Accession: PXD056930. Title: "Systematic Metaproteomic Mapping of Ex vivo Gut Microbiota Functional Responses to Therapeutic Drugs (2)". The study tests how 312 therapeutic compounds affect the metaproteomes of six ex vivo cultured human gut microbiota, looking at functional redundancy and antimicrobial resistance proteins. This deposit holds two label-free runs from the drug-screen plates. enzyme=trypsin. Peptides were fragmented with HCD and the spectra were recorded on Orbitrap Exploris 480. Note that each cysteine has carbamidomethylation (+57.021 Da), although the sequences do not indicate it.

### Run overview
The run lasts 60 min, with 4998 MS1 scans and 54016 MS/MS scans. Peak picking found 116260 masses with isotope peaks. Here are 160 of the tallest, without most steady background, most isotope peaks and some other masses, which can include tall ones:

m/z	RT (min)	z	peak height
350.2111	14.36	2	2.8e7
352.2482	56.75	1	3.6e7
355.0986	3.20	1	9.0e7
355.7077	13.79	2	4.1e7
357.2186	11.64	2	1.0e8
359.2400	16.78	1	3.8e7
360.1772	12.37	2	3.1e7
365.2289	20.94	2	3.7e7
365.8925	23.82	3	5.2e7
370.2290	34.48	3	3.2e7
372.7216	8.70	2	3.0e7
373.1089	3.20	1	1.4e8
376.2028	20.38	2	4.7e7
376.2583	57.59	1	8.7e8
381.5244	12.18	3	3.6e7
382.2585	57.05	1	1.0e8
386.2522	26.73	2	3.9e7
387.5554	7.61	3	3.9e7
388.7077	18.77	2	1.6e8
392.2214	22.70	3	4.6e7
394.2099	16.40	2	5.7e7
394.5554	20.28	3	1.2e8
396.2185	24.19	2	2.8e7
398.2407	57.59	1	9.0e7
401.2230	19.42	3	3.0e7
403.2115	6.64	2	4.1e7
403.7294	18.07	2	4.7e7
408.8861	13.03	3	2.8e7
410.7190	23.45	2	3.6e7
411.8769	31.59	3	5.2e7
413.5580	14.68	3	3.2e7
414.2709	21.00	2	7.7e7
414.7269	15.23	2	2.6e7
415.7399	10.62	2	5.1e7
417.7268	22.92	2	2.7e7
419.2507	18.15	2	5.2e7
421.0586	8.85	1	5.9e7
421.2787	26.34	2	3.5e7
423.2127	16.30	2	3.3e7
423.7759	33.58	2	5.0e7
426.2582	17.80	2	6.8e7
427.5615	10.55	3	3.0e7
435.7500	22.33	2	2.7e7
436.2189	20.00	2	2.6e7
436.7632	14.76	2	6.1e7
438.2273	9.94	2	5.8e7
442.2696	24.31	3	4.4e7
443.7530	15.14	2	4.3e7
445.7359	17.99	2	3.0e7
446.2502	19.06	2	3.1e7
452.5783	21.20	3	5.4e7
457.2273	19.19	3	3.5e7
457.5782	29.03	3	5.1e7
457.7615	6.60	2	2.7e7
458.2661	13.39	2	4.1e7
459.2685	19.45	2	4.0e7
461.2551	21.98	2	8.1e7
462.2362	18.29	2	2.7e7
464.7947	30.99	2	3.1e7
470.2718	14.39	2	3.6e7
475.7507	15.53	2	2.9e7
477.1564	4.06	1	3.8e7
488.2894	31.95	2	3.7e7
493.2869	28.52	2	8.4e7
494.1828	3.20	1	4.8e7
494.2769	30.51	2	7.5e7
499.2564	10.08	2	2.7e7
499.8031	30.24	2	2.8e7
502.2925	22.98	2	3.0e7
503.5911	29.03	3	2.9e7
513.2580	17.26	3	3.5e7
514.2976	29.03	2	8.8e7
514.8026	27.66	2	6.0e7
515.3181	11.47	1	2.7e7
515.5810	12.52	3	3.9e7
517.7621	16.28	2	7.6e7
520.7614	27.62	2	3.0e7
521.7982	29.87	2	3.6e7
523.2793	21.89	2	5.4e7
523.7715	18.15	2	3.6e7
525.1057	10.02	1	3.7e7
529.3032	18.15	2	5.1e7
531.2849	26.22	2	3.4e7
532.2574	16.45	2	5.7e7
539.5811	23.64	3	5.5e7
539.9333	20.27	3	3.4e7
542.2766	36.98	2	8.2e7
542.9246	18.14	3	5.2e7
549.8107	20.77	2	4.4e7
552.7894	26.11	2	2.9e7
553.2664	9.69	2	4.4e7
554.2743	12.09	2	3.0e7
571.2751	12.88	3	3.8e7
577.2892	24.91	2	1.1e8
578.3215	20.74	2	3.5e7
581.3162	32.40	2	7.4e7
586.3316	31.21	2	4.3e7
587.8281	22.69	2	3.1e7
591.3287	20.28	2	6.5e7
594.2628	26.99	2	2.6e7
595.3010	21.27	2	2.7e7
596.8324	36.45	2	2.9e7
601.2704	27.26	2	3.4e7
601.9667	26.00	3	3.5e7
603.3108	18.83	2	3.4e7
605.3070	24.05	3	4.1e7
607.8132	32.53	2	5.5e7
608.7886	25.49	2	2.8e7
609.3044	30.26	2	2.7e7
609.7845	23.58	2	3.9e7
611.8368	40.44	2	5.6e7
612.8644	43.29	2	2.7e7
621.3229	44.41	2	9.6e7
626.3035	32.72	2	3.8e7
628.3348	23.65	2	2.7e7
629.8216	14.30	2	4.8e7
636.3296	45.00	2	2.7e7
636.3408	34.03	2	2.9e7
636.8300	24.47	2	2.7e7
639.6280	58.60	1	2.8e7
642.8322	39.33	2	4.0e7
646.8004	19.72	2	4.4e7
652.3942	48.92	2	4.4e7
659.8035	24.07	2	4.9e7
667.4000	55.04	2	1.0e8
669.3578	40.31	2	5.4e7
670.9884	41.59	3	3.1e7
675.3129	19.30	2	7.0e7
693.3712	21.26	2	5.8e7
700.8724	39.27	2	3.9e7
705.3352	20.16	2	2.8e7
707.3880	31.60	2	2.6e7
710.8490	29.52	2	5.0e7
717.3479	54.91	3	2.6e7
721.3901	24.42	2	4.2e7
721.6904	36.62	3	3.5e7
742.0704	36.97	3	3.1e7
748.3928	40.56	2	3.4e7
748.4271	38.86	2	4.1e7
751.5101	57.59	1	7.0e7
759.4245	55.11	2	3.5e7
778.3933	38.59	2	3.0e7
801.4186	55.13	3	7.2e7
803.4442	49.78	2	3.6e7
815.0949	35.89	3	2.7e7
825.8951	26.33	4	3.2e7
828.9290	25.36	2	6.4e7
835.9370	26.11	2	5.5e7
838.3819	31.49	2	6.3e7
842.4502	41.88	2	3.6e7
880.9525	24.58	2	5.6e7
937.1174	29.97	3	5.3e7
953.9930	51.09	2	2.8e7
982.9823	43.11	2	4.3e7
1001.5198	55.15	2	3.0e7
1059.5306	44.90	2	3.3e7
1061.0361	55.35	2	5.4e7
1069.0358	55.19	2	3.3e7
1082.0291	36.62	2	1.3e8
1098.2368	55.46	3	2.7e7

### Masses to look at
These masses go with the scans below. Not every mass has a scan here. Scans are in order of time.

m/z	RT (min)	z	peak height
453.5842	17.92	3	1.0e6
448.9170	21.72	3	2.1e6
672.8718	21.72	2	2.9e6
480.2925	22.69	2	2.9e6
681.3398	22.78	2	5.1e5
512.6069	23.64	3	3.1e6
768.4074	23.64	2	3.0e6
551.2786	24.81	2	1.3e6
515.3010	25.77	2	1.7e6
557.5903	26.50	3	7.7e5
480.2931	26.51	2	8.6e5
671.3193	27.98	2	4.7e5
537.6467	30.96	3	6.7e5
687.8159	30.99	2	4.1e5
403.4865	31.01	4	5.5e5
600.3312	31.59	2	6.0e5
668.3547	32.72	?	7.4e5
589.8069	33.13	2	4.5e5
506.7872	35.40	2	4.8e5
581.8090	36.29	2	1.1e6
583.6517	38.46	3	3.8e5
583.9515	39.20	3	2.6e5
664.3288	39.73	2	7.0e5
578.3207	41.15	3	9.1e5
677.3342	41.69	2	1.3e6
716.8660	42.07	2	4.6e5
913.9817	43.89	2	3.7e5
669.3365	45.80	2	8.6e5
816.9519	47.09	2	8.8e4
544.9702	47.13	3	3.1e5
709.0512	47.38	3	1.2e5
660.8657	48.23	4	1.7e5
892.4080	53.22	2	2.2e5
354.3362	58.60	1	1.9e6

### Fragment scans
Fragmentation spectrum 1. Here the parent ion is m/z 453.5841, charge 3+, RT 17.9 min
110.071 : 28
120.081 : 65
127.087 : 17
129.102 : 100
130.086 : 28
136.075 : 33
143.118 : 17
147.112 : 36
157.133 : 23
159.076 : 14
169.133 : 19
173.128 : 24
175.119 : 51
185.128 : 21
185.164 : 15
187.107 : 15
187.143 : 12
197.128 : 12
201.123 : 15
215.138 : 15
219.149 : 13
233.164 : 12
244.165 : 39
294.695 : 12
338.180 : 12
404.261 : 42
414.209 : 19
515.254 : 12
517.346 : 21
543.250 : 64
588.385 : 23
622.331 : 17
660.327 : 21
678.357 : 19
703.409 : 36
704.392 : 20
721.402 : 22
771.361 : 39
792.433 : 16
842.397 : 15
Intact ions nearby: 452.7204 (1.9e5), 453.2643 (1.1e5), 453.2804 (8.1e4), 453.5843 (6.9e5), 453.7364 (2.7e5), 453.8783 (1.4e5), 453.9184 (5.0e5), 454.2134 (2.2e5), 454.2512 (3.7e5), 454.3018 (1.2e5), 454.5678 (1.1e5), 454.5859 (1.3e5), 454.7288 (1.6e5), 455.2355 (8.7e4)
Ions assigned: y1 (175.119); y5++ (294.695); y3 (404.261); b3 (414.209); a4 (515.254); y4 (517.346); b4 (543.250); y5 (588.385); y6 (703.409); b6 (771.361); b7 (842.397)
Candidate: RQEEIDALTKR (prob. 99%)

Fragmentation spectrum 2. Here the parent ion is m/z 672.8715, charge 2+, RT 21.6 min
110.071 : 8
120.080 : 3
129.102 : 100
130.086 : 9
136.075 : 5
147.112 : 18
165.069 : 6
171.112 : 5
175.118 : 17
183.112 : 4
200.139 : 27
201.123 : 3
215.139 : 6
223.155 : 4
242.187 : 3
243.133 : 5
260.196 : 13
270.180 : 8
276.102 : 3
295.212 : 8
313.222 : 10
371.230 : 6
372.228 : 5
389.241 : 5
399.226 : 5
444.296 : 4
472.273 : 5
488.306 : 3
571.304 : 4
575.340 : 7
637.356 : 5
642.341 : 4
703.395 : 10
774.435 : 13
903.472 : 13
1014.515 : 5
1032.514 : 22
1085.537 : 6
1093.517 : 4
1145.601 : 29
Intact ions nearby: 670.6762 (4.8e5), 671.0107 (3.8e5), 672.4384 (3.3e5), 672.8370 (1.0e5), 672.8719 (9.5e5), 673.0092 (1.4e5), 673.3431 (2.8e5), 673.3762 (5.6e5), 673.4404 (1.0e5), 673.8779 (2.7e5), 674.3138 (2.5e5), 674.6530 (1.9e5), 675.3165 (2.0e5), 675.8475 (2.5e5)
Ions assigned: y1-H2O (129.102); y1-NH3 (130.086); y1 (147.112); b2-NH3 (183.112); b2 (200.139); internal LE-CO (215.139); y2-H2O (242.187); internal LE (243.133); y2 (260.196); b3-H2O (295.212); b3 (313.222); y3-H2O (371.230); y3 (389.241); y4 (488.306); b5 (571.304); y5 (575.340); y12++ (637.356); b6 (642.341); y7 (703.395); y8 (774.435); y9 (903.472); y10-H2O (1014.515); y10 (1032.514); b11 (1085.537); y11 (1145.601)
Candidate: AKLEEAGASVELK (prob. 99%)

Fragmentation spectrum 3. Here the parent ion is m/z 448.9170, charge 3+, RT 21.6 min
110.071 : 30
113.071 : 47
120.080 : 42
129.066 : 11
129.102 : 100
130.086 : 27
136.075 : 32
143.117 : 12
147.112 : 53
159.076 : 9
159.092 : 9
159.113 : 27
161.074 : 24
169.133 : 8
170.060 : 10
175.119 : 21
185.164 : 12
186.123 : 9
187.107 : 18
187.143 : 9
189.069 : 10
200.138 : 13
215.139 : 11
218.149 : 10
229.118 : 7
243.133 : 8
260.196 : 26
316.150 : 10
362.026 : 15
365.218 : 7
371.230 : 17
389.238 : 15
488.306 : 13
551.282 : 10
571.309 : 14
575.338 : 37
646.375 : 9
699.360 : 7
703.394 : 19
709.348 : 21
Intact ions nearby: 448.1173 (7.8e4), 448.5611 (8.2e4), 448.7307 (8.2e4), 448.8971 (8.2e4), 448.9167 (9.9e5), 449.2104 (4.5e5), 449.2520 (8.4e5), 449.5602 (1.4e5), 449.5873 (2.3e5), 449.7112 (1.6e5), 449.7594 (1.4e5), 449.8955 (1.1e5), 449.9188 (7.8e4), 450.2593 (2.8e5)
Same neutral mass as scan 2, in a different charge state and at about the same time. Shared peaks include that scan's b2, b5, y1, y2, y3, y4, y5 and y7.
Ions assigned: y1-H2O (129.102); y1-NH3 (130.086); y1 (147.112); b2 (200.138); y2 (260.196); internal SVE (316.150); y3-H2O (371.230); y3 (389.238); y4 (488.306); b5 (571.309); y5 (575.338); y6 (646.375); b7 (699.360); y7 (703.394)
Candidate: AKLEEAGASVELK (prob. 99%)

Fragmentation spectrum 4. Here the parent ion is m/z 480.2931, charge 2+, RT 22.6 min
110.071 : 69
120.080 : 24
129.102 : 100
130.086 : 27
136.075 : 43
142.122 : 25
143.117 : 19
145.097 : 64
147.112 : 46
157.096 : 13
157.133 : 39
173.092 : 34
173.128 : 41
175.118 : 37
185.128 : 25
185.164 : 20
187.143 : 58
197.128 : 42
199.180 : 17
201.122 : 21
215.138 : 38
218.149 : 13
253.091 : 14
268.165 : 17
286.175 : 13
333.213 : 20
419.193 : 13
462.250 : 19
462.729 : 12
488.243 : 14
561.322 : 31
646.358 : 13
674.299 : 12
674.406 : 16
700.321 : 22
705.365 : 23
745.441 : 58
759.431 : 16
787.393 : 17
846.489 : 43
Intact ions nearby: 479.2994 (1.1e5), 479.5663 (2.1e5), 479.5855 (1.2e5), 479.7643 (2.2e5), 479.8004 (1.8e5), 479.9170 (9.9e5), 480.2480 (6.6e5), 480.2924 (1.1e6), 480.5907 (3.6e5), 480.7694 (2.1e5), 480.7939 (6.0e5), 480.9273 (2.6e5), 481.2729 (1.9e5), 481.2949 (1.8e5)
Ions assigned: y1-H2O (129.102); y1-NH3 (130.086); y1 (147.112); a2 (187.143); b2-H2O (197.128); b2 (215.138); b3-H2O (268.165); b3 (286.175); y3 (333.213); y5 (561.322); y6 (674.406); y7 (745.441); y8 (846.489)
Candidate: ITAIIDSVK (prob. 99%)

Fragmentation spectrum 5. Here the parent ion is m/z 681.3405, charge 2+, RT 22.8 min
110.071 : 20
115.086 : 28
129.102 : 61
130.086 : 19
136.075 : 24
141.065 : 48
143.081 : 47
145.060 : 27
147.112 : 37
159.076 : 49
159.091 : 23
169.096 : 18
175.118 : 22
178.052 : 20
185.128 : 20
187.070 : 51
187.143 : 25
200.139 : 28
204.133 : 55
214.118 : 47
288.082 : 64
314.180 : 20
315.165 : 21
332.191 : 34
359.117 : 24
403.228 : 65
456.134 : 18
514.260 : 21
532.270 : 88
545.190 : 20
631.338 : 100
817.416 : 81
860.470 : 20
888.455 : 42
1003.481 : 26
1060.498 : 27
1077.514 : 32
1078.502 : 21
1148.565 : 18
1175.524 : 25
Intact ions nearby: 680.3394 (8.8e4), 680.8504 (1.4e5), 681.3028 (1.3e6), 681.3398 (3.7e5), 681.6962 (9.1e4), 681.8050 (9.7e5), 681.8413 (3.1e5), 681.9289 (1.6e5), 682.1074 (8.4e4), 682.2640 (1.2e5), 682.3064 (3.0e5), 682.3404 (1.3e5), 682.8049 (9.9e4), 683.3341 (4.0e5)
Ions assigned: a2 (115.086); y1-H2O (129.102); y1-NH3 (130.086); b2 (143.081); y1 (147.112); b3 (214.118); y8 (860.470); y10-NH3 (1060.498); y10 (1077.514); y11 (1148.565)
Candidate: AAAAGCAESAEILK (prob. 90%)

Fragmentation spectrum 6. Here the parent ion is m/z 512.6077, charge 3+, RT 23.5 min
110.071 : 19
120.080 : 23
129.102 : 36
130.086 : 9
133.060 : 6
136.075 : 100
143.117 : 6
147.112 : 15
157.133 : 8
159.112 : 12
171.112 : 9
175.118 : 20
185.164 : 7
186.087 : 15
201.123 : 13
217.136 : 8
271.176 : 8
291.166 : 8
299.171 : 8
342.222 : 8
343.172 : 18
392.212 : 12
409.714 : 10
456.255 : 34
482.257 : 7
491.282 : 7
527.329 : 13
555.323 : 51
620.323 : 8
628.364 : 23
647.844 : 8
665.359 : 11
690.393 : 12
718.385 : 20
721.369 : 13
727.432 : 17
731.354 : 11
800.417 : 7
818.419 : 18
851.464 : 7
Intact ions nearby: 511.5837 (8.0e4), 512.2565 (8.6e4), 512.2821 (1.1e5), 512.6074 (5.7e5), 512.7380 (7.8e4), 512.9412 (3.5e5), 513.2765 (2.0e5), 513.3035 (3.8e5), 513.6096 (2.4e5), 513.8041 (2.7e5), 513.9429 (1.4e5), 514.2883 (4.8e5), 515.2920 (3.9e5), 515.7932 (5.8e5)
Ions assigned: y1-H2O (129.102); y1-NH3 (130.086); imm(Y) (136.075); y1 (147.112); internal VT (201.123); y3 (291.166); b3 (343.172); y4 (392.212); y8++ (409.714); b4 (456.255); y5 (491.282); a5 (527.329); b5 (555.323); y6 (620.323); a6 (690.393); b6 (718.385); y7 (721.369); y8-H2O (800.417); y8 (818.419)
Candidate: RADIVYPTEVTSGK (prob. 99%)

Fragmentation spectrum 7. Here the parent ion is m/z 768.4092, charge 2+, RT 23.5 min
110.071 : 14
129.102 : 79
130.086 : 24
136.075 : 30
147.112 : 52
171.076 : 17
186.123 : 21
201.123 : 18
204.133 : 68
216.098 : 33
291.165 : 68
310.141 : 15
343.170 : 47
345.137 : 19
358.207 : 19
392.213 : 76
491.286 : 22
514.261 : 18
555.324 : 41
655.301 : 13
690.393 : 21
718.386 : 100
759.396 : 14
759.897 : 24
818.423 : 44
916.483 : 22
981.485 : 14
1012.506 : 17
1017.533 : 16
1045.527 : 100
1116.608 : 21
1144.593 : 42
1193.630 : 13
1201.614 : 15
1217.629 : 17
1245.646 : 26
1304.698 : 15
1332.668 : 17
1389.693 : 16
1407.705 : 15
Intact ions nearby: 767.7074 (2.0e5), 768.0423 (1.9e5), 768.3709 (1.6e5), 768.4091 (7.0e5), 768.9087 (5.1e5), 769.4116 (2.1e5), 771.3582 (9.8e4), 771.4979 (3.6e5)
Same neutral mass as scan 6, in a different charge state and at about the same time. The peaks in common include scan 6's b3, b5, b6, y1, y3, y4, y5 and y8.
Ions assigned: y1-H2O (129.102); y1-NH3 (130.086); imm(Y) (136.075); y1 (147.112); y2-H2O (186.123); internal VT (201.123); y2 (204.133); y3 (291.165); b3 (343.170); y4 (392.213); y5 (491.286); b9-H2O++ (514.261); b5 (555.324); a6 (690.393); b6 (718.386); prec-H2O++ (759.396); prec-NH3++ (759.897); y8 (818.423); b8 (916.483); y9 (981.485); a9 (1017.533); b9 (1045.527); b10 (1144.593); y11 (1193.630); b11 (1245.646); b12 (1332.668); b13 (1389.693)
Candidate: RADIVYPTEVTSGK (prob. 99%)

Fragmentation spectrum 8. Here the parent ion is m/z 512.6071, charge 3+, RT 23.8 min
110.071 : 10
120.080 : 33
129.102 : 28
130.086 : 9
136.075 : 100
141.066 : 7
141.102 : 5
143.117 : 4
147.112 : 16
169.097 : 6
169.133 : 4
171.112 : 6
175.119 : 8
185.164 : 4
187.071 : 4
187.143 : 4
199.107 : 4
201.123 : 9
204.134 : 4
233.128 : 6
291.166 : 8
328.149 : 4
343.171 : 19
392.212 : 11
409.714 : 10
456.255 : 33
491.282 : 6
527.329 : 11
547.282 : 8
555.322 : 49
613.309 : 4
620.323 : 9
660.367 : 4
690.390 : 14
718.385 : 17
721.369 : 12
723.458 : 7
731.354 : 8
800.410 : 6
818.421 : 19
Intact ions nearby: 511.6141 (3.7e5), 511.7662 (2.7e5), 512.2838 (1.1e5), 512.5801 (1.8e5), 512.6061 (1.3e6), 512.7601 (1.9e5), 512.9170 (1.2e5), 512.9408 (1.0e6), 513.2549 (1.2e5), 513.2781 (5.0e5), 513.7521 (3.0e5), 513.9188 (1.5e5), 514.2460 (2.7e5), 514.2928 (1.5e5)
The same precursor as scan 6 and at about the same time. Shared peaks include scan 6's y1, y3, y4, y5, y6, y7, y8 and y8++.
Ions assigned: y1-H2O (129.102); y1-NH3 (130.086); imm(Y) (136.075); y1 (147.112); internal PT-CO (171.112); internal AD (187.071); internal PT (199.107); internal VT (201.123); y2 (204.134); y3 (291.166); internal PTE (328.149); b3 (343.171); y4 (392.212); y8++ (409.714); b4 (456.255); y5 (491.282); a5 (527.329); b5 (555.322); y6 (620.323); a6 (690.390); b6 (718.385); y7 (721.369); y8-H2O (800.410); y8 (818.421)
Candidate: RADIVYPTEVTSGK (prob. 99%)

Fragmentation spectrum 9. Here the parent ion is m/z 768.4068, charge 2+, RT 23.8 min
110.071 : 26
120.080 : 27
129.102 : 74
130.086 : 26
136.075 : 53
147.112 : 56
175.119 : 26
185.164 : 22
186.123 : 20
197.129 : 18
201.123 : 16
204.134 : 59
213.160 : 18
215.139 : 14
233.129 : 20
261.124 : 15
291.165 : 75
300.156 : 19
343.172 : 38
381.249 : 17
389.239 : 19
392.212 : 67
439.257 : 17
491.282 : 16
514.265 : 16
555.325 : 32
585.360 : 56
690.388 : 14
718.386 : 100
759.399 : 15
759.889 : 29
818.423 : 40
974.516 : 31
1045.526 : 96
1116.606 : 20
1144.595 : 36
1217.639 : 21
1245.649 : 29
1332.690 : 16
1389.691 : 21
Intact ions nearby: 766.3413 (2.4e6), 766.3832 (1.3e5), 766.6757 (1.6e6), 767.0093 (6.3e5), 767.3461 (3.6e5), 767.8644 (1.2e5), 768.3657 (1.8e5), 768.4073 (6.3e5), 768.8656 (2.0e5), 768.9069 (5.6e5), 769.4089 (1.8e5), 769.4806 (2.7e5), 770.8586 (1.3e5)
The same neutral mass as scan 8, in a different charge state and at about the same time. Recurring here: scan 8's b5, b6, y1, y2, y3, y4, y5 and y8.
Ions assigned: y1-H2O (129.102); y1-NH3 (130.086); imm(Y) (136.075); y1 (147.112); internal IV-CO (185.164); y2-H2O (186.123); internal VT (201.123); y2 (204.134); internal IV (213.160); internal YP-CO (233.129); internal YP (261.124); y3 (291.165); internal ADI (300.156); b3 (343.172); y4 (392.212); y5 (491.282); b9-H2O++ (514.265); b5 (555.325); a6 (690.388); b6 (718.386); prec-H2O++ (759.399); prec-NH3++ (759.889); y8 (818.423); b9 (1045.526); a10 (1116.606); b10 (1144.595); b11 (1245.649); b12 (1332.690); b13 (1389.691)
Candidate: RADIVYPTEVTSGK (prob. 99%)

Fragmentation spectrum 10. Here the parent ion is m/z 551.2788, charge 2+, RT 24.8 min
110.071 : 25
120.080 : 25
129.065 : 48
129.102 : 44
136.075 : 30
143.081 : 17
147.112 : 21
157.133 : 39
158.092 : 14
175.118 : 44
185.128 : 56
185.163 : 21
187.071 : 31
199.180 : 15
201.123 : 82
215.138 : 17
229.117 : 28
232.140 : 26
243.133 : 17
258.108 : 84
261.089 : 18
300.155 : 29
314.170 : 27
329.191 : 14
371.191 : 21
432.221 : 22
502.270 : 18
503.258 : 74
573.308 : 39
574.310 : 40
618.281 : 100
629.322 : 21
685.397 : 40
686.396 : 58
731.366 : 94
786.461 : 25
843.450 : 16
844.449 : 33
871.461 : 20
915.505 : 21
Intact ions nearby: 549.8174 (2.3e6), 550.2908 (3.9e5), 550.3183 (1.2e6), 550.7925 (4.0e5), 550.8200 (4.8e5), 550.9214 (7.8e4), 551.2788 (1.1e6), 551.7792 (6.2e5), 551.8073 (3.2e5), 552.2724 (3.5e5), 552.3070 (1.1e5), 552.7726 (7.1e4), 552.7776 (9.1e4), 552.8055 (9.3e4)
Ions assigned: b2 (129.065); y1-NH3 (158.092); y1 (175.118); y2 (232.140); b3 (258.108); internal GEL (300.155); b4 (371.191); y4 (432.221); y5 (503.258); y6 (618.281); y7 (731.366); y8 (844.449)
Candidate: AGELLDAAEGR (prob. 99%)

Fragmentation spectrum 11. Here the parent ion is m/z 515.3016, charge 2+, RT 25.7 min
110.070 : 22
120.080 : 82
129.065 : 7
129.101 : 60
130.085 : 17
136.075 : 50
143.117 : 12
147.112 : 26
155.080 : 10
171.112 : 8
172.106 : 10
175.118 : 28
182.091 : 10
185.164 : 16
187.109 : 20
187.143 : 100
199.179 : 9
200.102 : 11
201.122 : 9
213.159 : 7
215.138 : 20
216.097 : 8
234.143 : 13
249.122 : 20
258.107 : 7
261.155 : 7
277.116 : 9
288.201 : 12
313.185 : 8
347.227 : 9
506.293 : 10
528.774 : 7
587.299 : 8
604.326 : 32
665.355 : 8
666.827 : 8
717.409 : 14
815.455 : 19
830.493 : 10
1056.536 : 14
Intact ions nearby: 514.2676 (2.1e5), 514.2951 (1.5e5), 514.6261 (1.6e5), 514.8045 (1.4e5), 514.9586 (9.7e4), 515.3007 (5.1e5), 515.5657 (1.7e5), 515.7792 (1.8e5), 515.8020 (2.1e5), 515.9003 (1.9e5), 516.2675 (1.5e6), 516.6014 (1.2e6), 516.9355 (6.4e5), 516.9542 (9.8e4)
Ions assigned: y1-H2O (129.101); y1-NH3 (130.085); y1 (147.112); a2 (172.106); b2-H2O (182.091); b2 (200.102); y2 (234.143); internal GAE (258.107); b3 (313.185); y3 (347.227); prec-H2O++ (506.293); y6-NH3 (587.299); y6 (604.326); b7-H2O (665.355); y7 (717.409); y8 (830.493)
Candidate: QALIGAELSK (prob. 99%)

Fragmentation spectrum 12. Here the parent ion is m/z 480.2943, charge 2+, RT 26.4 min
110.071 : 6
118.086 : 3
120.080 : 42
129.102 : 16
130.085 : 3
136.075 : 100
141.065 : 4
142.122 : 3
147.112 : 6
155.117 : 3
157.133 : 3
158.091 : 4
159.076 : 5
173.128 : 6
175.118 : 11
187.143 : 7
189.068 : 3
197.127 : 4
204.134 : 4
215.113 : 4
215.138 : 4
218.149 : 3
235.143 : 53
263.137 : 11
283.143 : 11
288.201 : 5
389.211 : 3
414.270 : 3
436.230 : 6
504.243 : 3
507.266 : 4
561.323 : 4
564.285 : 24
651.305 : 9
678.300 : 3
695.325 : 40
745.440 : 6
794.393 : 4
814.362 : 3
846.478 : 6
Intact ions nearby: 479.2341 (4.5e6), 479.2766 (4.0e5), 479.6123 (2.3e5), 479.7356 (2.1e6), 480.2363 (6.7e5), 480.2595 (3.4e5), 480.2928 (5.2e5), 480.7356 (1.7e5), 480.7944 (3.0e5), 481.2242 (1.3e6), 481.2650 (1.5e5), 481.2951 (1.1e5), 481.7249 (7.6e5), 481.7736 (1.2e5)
The same precursor as scan 4, but 4 min later. Shared peaks include scan 4's b2, y1, y5, y7 and y8.
Ions assigned: y1-H2O (129.102); y1-NH3 (130.085); y1 (147.112); a2 (187.143); b2-H2O (197.127); b2 (215.138); y5 (561.323); y7 (745.440); y8 (846.478)
Candidate: ITAIIDSVK (prob. 90%)
Probably co-isolated: YVMGAGFGR (2+, m/z 479.23): y1 (175.118); b2 (263.137); y4 (436.230); y5 (507.266); y6 (564.285); y7 (695.325); y8 (794.393)

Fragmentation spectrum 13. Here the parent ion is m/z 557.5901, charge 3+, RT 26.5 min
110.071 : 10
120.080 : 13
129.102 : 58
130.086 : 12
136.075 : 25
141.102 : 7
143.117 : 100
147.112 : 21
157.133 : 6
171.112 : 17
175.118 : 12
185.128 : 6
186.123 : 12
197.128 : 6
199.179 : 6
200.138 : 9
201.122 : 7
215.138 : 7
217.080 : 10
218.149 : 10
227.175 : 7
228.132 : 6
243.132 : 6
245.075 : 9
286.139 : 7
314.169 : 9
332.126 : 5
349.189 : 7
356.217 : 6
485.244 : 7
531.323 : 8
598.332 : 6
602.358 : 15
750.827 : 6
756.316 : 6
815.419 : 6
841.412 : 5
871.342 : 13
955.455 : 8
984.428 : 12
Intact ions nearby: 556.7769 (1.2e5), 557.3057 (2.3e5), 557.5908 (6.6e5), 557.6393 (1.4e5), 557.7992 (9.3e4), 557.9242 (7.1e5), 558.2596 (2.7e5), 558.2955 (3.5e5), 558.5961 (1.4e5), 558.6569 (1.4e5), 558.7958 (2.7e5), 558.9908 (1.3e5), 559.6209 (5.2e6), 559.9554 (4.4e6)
Ions assigned: y1-H2O (129.102); y1-NH3 (130.086); imm(Y) (136.075); a2 (143.117); y1 (147.112); b2 (171.112); internal GK (186.123); y2-H2O (200.138); y2-NH3 (201.122); internal ES (217.080); y2 (218.149); internal DE (245.075); b3 (286.139); internal EMA (332.126); y3 (349.189); y13++ (750.827); y6 (756.316); y7 (871.342); y8 (984.428)
Candidate: GIDESGKIDYDEMAK (prob. 99%)

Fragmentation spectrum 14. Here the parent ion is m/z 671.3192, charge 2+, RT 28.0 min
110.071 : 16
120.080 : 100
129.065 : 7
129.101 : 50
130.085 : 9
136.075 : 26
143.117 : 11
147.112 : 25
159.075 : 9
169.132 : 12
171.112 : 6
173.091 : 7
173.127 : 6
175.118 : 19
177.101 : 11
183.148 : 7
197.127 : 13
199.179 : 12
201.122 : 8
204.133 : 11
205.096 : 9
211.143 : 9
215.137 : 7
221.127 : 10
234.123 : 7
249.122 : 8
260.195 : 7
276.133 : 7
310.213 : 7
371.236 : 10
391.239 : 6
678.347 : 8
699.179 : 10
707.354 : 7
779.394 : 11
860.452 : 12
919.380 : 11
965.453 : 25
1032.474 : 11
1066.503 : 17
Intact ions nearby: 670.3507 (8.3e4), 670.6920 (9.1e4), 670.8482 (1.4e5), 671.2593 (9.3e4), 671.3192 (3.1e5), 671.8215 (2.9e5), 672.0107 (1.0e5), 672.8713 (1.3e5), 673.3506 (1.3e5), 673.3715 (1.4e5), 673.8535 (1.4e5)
Ions assigned: imm(F) (120.080); b2 (129.065); y1-H2O (129.101); y1-NH3 (130.085); y1 (147.112); y2 (260.195); b3 (276.133); y3 (391.239); y6 (678.347); y7 (779.394); y9 (965.453); y10 (1066.503)
Candidate: GAFTGETSAEMLK (prob. 99%)

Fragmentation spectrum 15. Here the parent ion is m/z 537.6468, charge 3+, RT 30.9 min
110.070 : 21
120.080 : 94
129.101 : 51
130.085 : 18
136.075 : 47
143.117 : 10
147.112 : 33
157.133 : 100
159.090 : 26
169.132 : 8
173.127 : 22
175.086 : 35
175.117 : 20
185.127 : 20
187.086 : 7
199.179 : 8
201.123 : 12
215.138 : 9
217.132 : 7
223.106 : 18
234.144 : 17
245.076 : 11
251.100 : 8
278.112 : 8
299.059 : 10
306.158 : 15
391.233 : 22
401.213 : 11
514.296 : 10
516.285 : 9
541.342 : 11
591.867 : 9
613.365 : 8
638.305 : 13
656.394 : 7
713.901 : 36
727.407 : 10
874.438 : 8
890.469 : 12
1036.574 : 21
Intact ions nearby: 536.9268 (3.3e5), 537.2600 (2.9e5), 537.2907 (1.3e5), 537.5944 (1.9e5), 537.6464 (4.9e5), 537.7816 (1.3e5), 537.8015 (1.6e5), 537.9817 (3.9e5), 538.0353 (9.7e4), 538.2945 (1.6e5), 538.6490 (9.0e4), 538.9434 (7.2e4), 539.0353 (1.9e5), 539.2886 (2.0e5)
Ions assigned: imm(F) (120.080); y1-H2O (129.101); y1-NH3 (130.085); y1 (147.112); a2 (157.133); b2 (185.127); internal DE (245.076); y3 (391.233); y9++ (541.342); y10++ (591.867); y11++ (656.394); y12++ (713.901)
Candidate: AIDETPVRLPKPFK (prob. 90%)

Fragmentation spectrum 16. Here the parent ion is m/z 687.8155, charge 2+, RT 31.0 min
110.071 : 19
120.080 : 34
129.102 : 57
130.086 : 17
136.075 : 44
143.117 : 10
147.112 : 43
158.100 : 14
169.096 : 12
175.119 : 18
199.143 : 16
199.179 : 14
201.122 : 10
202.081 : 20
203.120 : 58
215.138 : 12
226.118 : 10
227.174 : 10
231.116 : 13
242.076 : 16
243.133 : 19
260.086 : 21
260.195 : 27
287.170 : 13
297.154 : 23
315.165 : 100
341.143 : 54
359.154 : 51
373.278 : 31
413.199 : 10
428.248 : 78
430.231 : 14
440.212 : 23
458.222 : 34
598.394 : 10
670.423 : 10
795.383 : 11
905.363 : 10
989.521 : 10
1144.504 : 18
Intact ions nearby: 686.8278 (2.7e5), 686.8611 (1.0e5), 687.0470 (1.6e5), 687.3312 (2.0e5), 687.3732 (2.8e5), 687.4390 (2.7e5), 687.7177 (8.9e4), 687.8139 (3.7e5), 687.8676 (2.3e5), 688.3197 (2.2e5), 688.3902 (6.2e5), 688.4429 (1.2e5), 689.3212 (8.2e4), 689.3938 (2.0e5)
Ions assigned: imm(F) (120.080); y1-H2O (129.102); y1-NH3 (130.086); imm(Y) (136.075); y1 (147.112); a2 (203.120); b2 (231.116); y6 (795.383); y9 (1144.504)
Candidate: MVDSFYEEVQK (prob. 90%)

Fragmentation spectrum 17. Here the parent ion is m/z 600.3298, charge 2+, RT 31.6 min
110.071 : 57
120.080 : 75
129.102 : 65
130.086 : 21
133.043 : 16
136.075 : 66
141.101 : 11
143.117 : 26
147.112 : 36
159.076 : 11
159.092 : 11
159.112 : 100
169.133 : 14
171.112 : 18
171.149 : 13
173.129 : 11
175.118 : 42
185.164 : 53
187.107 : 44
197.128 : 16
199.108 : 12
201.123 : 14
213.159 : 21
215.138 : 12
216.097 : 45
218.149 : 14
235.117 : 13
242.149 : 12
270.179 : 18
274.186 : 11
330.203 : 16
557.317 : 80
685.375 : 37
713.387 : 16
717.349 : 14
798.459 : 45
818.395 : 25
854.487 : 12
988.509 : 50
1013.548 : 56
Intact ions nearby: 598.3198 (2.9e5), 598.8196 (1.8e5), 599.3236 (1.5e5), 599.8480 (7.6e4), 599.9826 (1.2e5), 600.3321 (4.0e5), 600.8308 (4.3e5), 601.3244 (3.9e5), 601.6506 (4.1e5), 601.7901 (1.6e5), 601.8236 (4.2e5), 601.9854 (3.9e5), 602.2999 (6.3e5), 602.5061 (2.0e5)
Ions assigned: imm(W) (159.092); a2 (159.112); y1 (175.118); b2 (187.107); y4 (557.317); y5 (685.375); y6 (798.459); y8 (1013.548)
Candidate: SVSQLQPVWR (prob. 99%)

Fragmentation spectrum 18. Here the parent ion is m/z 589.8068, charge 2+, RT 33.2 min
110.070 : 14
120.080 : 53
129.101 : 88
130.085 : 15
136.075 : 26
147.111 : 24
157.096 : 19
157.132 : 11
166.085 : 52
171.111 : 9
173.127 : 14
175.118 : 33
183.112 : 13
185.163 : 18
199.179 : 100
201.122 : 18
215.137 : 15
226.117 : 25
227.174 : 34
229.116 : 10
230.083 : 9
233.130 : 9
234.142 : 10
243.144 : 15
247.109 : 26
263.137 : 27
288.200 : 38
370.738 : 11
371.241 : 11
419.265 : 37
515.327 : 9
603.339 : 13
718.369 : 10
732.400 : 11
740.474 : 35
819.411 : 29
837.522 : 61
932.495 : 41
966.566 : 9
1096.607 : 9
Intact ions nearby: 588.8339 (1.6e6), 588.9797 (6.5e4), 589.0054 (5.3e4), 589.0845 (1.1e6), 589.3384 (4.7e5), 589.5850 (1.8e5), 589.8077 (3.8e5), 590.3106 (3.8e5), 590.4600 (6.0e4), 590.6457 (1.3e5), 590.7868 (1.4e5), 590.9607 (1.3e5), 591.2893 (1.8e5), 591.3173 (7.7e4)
Ions assigned: y1 (175.118); b2-CH4SO (183.112); b2 (247.109); y2 (288.200); y5 (603.339); y6 (718.369); y7 (819.411); y8 (932.495)
Candidate: VM[Oxidation]ITDISDLR (prob. 99%)
Probably co-isolated: IIVGVNKFQQEEEPPKNLLR (4+, m/z 588.58): b2 (227.174); y4 (515.327); y6 (740.474); y7 (837.522); y8 (966.566)

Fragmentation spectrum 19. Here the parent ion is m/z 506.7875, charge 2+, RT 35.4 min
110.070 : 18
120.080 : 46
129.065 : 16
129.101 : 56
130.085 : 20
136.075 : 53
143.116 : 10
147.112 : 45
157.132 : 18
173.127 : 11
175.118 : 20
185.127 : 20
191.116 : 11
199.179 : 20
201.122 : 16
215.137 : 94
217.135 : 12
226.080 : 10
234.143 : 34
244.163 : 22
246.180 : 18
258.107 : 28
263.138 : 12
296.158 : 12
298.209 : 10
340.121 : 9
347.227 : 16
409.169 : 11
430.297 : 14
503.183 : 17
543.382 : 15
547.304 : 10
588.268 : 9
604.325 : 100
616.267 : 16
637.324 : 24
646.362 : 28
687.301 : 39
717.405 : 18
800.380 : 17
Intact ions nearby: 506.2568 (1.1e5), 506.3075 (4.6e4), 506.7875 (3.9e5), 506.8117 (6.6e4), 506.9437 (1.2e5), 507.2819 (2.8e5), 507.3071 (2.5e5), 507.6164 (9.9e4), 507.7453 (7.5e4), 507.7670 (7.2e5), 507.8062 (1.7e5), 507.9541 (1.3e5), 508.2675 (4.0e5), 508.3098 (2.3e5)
Against scan 11, this peptide measures about 17.03 Da lighter. The peaks in common include scan 11's y1, y2, y3, y6 and y7. Shifted by that mass: that scan's b3 to 296.158.
Ions assigned: y1-H2O (129.101); y1-NH3 (130.085); y1 (147.112); y2 (234.143); internal GAE (258.107); b3 (296.158); internal ALI (298.209); y3 (347.227); y5 (547.304); y6 (604.325); y7 (717.405)
Candidate: [Gln->pyro-Glu]-QALIGAELSK (prob. 99%)

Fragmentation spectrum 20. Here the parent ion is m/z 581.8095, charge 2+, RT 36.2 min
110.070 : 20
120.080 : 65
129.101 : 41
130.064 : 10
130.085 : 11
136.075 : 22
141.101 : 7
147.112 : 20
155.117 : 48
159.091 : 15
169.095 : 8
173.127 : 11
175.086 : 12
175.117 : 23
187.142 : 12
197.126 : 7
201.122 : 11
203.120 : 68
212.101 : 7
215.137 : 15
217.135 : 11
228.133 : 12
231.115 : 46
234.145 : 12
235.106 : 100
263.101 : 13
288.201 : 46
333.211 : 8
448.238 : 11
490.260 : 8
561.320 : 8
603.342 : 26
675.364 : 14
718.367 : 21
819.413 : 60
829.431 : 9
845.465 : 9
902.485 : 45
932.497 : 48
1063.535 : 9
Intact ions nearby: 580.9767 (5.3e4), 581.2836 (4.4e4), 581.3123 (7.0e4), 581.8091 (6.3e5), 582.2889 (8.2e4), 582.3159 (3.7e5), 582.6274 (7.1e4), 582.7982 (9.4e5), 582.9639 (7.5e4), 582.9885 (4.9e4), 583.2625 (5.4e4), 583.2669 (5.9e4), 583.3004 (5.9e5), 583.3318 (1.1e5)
Relative to scan 18, the neutral mass is about 15.99 Da lighter. Recurring here: that scan's y1, y2, y5, y6, y7 and y8. Moved by the same mass: that scan's b2 to 231.115.
Ions assigned: y1 (175.117); a2 (203.120); b2 (231.115); y2 (288.201); y4 (490.260); y5 (603.342); y6 (718.367); y7 (819.413); y8 (932.497); y9 (1063.535)
Candidate: VMITDISDLR (prob. 99%)

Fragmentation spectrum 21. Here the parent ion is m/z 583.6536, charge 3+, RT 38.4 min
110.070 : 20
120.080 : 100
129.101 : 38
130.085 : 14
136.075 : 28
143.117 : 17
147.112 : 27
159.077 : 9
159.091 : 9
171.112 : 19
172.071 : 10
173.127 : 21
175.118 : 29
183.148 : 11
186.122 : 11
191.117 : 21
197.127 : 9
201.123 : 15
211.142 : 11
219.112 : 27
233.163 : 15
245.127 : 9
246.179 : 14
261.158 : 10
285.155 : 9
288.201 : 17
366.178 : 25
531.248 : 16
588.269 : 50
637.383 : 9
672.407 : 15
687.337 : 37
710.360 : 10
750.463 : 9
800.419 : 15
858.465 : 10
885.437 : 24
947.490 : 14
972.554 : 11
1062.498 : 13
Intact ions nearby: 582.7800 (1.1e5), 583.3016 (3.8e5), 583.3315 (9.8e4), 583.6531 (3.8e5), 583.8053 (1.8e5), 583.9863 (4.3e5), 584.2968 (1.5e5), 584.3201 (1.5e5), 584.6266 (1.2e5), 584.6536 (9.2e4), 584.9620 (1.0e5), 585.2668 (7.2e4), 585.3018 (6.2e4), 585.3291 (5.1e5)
Ions assigned: imm(F) (120.080); y1-H2O (129.101); y1-NH3 (130.085); a2 (143.117); y1 (147.112); b2 (171.112); y3++ (173.127); y2 (246.179); b3 (285.155); y6 (672.407); y9 (972.554)
Candidate: LGNVFM[Oxidation]VGKDPMVVVK (prob. 90%)

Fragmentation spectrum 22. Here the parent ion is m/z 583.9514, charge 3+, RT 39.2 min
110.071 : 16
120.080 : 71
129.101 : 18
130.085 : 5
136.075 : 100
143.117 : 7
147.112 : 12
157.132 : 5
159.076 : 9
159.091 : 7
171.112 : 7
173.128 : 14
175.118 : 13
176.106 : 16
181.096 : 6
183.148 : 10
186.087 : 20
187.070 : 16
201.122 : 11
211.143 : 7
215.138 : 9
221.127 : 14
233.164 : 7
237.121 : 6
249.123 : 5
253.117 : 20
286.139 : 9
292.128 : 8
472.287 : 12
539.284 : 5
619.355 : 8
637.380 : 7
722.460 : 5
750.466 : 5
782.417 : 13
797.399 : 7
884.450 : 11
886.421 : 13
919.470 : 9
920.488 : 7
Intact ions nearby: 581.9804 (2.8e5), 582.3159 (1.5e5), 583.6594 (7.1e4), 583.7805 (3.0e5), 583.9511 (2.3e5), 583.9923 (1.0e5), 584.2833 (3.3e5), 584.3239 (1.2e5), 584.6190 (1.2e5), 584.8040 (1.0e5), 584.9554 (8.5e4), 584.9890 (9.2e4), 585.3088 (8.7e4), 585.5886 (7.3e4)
Ions assigned: imm(H) (110.071); imm(F) (120.080); imm(Y) (136.075); internal LS-CO (173.128); y1 (175.118); internal PL-CO (183.148); internal LS (201.122); internal PL (211.143); a2 (221.127); b2 (249.123); internal YQ (292.128); y4 (472.287); y5 (619.355); y6 (782.417); y7 (919.470)
Candidate: FTYQYQHYFPLSR (prob. 95%)

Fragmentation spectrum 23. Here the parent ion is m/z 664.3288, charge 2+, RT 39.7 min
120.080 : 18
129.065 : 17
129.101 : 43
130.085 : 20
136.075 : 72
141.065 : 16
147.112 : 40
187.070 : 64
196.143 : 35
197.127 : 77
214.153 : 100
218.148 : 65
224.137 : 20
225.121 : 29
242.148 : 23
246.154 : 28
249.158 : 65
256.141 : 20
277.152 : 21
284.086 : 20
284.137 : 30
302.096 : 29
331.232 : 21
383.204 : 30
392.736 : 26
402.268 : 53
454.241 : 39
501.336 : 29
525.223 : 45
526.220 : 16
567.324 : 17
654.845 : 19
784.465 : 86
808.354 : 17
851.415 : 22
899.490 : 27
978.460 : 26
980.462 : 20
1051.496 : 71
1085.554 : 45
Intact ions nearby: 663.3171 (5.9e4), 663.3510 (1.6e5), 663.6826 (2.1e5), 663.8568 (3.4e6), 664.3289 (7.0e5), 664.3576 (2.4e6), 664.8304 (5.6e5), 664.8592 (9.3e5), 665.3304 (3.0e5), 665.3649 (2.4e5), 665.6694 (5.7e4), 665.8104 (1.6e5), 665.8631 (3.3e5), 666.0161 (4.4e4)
Ions assigned: imm(F) (120.080); imm(Y) (136.075); y2 (246.154); a2 (249.158); b2 (277.152); y7 (851.415); y8 (980.462); y9 (1051.496)
Candidate: YIAETFLEDAR (prob. 90%)
Probably co-isolated: QLGEDPWVAIAK (2+, m/z 663.86): y1 (147.112); y2 (218.148); b2 (242.148); y3 (331.232); y4 (402.268); y5 (501.336); y7 (784.465); y8 (899.490); y10 (1085.554)

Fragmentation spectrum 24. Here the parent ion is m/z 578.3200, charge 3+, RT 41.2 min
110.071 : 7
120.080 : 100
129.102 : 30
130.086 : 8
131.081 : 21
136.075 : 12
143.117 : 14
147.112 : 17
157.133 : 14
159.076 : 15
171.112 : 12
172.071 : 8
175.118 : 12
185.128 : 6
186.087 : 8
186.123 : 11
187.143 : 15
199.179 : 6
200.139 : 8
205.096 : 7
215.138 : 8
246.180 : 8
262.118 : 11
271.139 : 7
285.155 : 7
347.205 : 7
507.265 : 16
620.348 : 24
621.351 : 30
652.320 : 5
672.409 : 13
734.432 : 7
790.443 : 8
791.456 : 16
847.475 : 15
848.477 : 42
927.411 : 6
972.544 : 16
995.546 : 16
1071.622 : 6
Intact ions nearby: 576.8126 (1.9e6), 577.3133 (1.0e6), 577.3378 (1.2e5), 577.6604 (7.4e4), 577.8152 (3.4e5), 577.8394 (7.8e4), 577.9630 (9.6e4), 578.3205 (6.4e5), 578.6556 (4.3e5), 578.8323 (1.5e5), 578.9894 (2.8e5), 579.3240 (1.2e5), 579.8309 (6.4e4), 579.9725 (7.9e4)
Relative to scan 21, the neutral mass is about 16.00 Da lighter. The peaks in common include scan 21's b2, b3, y1, y2, y6 and y9.
Ions assigned: imm(F) (120.080); y1-H2O (129.102); y1-NH3 (130.086); a2 (143.117); y1 (147.112); b2 (171.112); y2 (246.180); internal GNV (271.139); b3 (285.155); y6 (672.409); y9 (972.544); y10 (1071.622)
Candidate: LGNVFMVGKDPMVVVK (prob. 90%)

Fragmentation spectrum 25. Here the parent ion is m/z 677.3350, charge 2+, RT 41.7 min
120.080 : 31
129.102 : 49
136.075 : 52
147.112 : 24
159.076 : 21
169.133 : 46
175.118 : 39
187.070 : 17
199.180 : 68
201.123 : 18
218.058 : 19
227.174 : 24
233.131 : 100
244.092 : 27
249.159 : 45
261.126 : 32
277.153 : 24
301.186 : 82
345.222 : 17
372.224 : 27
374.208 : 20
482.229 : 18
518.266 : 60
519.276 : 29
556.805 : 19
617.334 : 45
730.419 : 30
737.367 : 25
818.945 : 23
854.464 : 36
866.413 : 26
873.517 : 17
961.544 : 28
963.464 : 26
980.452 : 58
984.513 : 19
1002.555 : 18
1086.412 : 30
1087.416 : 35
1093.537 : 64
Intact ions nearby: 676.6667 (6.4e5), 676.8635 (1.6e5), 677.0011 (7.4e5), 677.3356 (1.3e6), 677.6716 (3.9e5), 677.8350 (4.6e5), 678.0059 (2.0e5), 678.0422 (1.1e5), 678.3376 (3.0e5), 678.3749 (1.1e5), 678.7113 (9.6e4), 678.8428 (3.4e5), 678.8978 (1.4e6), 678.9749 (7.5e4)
Ions assigned: imm(F) (120.080); y1 (175.118); a2 (233.131); b2 (261.126); b3 (374.208); y6 (737.367); y7 (866.413); y8 (980.452); y9 (1093.537)
Candidate: M[Oxidation]ILNETAWFGR (prob. 99%)

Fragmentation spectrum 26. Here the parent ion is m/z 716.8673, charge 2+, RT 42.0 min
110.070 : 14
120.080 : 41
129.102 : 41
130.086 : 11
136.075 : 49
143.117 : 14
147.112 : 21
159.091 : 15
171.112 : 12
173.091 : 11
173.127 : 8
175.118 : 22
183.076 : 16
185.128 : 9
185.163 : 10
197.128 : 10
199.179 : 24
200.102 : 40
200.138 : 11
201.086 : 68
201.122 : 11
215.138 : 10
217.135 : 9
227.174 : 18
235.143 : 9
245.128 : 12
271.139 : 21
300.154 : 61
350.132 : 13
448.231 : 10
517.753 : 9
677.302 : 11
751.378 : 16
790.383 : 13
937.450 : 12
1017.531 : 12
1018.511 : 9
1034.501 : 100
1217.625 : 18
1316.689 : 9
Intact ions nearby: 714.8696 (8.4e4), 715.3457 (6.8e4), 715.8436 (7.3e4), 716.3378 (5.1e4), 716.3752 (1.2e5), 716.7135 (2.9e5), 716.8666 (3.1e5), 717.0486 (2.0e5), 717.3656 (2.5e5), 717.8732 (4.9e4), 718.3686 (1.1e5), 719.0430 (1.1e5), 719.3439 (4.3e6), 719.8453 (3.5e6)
Ions assigned: imm(F) (120.080); a2 (173.091); y1 (175.118); b2-H2O (183.076); internal VP (197.128); b2 (201.086); internal PF (245.128); b3 (300.154); y4 (448.231); y9++ (517.753); y6 (677.302); y7 (790.383); y8 (937.450); y9 (1034.501)
Candidate: AEVVPFINDMAAR (prob. 99%)

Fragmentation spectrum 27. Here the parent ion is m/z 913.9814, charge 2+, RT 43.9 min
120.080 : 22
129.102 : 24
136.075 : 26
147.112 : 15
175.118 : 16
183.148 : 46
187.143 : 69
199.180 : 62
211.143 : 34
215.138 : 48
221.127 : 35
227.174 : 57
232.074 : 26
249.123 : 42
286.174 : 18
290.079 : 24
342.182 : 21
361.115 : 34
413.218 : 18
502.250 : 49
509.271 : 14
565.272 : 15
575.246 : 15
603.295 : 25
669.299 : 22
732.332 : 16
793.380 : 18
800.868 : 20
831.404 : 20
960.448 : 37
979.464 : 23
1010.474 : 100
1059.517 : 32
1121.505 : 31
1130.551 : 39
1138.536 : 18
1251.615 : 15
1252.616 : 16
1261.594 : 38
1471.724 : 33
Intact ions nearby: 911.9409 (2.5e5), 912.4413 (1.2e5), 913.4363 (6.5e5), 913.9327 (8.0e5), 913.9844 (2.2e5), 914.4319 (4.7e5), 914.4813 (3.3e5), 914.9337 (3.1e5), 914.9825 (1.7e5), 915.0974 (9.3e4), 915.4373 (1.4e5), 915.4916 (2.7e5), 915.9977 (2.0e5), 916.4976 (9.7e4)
Ions assigned: y1-H2O (129.102); y1 (147.112); a2 (199.180); b2 (227.174); internal PIM (342.182); internal PIMA (413.218); y4 (502.250); y5 (603.295); y6 (732.332); y7 (831.404); y8 (960.448); y9 (1059.517); y10 (1130.551); y11 (1261.594); y13 (1471.724)
Candidate: LLEPIMAVEVETPEEK (prob. 99%)

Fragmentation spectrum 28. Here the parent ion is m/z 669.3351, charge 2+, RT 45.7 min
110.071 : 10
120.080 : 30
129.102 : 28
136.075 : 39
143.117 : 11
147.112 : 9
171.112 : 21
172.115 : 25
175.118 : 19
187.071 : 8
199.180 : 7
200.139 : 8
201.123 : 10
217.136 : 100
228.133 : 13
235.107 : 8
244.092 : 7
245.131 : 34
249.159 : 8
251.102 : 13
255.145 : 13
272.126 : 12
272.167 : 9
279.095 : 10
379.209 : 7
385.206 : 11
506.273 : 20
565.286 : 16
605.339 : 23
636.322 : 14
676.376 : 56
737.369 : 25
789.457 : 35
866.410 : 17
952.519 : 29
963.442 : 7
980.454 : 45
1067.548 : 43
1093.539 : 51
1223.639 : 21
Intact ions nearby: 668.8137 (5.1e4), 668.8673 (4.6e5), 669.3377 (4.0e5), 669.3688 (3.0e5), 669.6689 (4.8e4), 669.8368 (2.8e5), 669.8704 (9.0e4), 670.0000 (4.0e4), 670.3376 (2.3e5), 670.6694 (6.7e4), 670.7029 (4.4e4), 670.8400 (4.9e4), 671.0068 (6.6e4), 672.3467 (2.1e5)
Against scan 25, this peptide measures about 16.00 Da lighter. Shared peaks include scan 25's y1, y6, y7, y8 and y9. Moved by the same mass: that scan's b2 to 245.131.
Ions assigned: imm(F) (120.080); y1 (175.118); internal LN-CO (200.139); a2 (217.136); internal LN (228.133); internal NE (244.092); b2 (245.131); y3 (379.209); y4 (565.286); y5 (636.322); y6 (737.369); y7 (866.410); y8 (980.454); y9 (1093.539)
Candidate: MILNETAWFGR (prob. 99%)
Probably co-isolated: IGVDYLAVSFPR (2+, m/z 668.87): b2 (171.112); b4 (385.206); y4 (506.273); y5 (605.339); y6 (676.376); y7 (789.457); y8 (952.519); y9 (1067.548); y11 (1223.639)

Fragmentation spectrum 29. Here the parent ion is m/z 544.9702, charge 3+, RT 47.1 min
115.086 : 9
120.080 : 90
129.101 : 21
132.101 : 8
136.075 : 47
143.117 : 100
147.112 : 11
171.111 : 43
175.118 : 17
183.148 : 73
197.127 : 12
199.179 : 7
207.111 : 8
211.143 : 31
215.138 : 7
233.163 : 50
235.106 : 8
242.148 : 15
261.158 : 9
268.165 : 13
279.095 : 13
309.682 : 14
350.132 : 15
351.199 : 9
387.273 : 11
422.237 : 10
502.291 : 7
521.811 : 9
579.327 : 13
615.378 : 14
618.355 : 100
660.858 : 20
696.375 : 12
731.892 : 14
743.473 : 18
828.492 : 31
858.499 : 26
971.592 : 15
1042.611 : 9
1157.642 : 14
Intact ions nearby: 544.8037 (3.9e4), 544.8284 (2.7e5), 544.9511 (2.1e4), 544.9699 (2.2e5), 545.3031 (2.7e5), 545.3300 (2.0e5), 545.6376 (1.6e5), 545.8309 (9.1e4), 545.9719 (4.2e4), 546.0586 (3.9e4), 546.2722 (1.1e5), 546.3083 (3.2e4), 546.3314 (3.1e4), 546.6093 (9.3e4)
Ions assigned: imm(Y) (136.075); a2 (143.117); b2 (171.111); y1 (175.118); internal AY-CO (207.111); internal AY (235.106); b3 (242.148); internal YD (279.095); internal AYD (350.132); y3 (387.273); y4 (502.291); y9++ (521.811); y10++ (579.327); y5 (615.378); y11++ (660.858); y12++ (696.375); y13++ (731.892); y6 (743.473); y7 (858.499); y8 (971.592); y9 (1042.611); y10 (1157.642)
Candidate: GLAAYDALDKLDVLR (prob. 99%)

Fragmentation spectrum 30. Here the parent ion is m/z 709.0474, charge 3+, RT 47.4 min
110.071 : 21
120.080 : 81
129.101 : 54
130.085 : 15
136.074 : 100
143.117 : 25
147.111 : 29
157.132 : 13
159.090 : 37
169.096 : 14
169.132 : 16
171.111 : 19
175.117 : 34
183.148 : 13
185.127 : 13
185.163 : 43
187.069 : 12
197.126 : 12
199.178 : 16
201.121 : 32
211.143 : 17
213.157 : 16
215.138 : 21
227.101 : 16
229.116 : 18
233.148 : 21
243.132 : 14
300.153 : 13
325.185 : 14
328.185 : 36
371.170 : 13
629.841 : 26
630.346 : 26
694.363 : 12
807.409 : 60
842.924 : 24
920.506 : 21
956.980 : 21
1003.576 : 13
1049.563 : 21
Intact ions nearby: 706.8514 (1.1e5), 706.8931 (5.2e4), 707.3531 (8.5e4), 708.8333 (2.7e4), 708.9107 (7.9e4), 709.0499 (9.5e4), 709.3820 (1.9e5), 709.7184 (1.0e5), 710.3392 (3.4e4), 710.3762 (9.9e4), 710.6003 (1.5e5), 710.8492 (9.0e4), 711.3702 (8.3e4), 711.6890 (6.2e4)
Ions assigned: imm(F) (120.080); y1 (175.117); a2 (185.163); b2 (213.157); internal DIA (300.153); b3 (328.185); y11++ (629.841); y11++ isotope (630.346); y12++ (694.363); y14++ (807.409); y15++ (842.924); y17++ (956.980)
Candidate: LVDIAPEEPGAIDFIDRVR (prob. 90%)

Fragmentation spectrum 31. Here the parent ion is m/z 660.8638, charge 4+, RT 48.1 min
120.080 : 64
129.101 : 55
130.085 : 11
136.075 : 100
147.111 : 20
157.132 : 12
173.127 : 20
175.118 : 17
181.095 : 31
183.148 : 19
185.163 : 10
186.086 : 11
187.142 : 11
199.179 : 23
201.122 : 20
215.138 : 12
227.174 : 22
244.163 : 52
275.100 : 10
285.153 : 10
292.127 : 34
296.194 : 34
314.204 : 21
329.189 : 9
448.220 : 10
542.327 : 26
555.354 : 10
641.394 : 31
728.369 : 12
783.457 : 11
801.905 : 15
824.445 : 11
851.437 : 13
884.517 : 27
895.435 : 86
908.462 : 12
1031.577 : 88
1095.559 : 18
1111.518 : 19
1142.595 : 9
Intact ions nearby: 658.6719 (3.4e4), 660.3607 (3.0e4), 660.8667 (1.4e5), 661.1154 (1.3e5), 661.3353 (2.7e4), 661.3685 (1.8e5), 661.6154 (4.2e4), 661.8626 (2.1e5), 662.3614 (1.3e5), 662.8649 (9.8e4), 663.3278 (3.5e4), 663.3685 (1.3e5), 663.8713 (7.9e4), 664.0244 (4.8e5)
Ions assigned: imm(F) (120.080); y1-H2O (129.101); y1-NH3 (130.085); imm(Y) (136.075); y1 (147.111); internal GGA (186.086); y2 (244.163); internal VNA (285.153); y6 (542.327); y7 (641.394); b13++ (728.369); b14++ (801.905); b7 (824.445); b15++ (851.437); b16++ (908.462); b22++ (1142.595)
Candidate: IKIEPNEPGKGYEFVNAIVGGAIPK (prob. 90%)
Probably co-isolated: YQFTDILLGPR (2+, m/z 661.86): y1 (175.118); b2 (292.127); y3 (329.189); y5 (555.354); y8 (884.517); y9 (1031.577)

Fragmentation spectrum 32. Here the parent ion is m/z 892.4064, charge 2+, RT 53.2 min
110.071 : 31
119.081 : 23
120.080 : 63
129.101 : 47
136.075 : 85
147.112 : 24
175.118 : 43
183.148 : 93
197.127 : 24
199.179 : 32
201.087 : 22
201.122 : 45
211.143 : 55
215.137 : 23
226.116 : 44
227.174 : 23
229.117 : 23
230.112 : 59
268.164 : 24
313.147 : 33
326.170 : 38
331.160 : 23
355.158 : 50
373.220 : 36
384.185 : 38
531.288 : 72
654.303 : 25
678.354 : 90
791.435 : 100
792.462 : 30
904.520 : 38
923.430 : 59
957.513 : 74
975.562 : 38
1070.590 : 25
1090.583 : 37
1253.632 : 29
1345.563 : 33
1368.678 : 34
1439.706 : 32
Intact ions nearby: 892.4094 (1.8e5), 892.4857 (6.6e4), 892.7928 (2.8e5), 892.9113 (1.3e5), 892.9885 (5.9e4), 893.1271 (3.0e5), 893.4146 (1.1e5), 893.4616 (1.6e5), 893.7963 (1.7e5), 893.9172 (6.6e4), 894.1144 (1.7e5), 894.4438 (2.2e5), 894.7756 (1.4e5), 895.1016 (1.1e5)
Ions assigned: imm(H) (110.071); imm(F) (120.080); a2 (201.122); b2 (229.117); b3 (326.170); y8 (923.430); y11 (1345.563)
Candidate: DLPIFCDPNWDHAAL (prob. 70%)

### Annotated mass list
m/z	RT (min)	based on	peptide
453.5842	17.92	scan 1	RQEEIDALTKR
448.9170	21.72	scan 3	AKLEEAGASVELK
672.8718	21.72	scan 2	AKLEEAGASVELK
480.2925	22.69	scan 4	ITAIIDSVK
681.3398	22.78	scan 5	AAAAGCAESAEILK
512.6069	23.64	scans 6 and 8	RADIVYPTEVTSGK
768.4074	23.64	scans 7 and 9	RADIVYPTEVTSGK
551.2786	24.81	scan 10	AGELLDAAEGR
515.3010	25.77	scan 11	QALIGAELSK
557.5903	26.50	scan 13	GIDESGKIDYDEMAK
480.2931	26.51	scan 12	ITAIIDSVK
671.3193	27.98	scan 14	GAFTGETSAEMLK
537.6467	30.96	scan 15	AIDETPVRLPKPFK
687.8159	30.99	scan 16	MVDSFYEEVQK
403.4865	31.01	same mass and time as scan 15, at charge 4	AIDETPVRLPKPFK
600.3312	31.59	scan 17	SVSQLQPVWR
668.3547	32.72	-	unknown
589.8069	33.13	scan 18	VM[Oxidation]ITDISDLR
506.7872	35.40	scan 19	[Gln->pyro-Glu]-QALIGAELSK
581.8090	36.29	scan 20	VMITDISDLR
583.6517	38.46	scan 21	LGNVFM[Oxidation]VGKDPMVVVK
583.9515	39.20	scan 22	FTYQYQHYFPLSR
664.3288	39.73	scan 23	YIAETFLEDAR
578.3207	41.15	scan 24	LGNVFMVGKDPMVVVK
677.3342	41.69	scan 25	M[Oxidation]ILNETAWFGR
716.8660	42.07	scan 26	AEVVPFINDMAAR
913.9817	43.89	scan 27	LLEPIMAVEVETPEEK
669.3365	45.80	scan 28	MILNETAWFGR
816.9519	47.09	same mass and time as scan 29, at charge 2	GLAAYDALDKLDVLR
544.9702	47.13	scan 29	GLAAYDALDKLDVLR
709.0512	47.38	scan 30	LVDIAPEEPGAIDFIDRVR
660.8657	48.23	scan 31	IKIEPNEPGKGYEFVNAIVGGAIPK
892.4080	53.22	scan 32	DLPIFCDPNWDHAAL (uncertain)
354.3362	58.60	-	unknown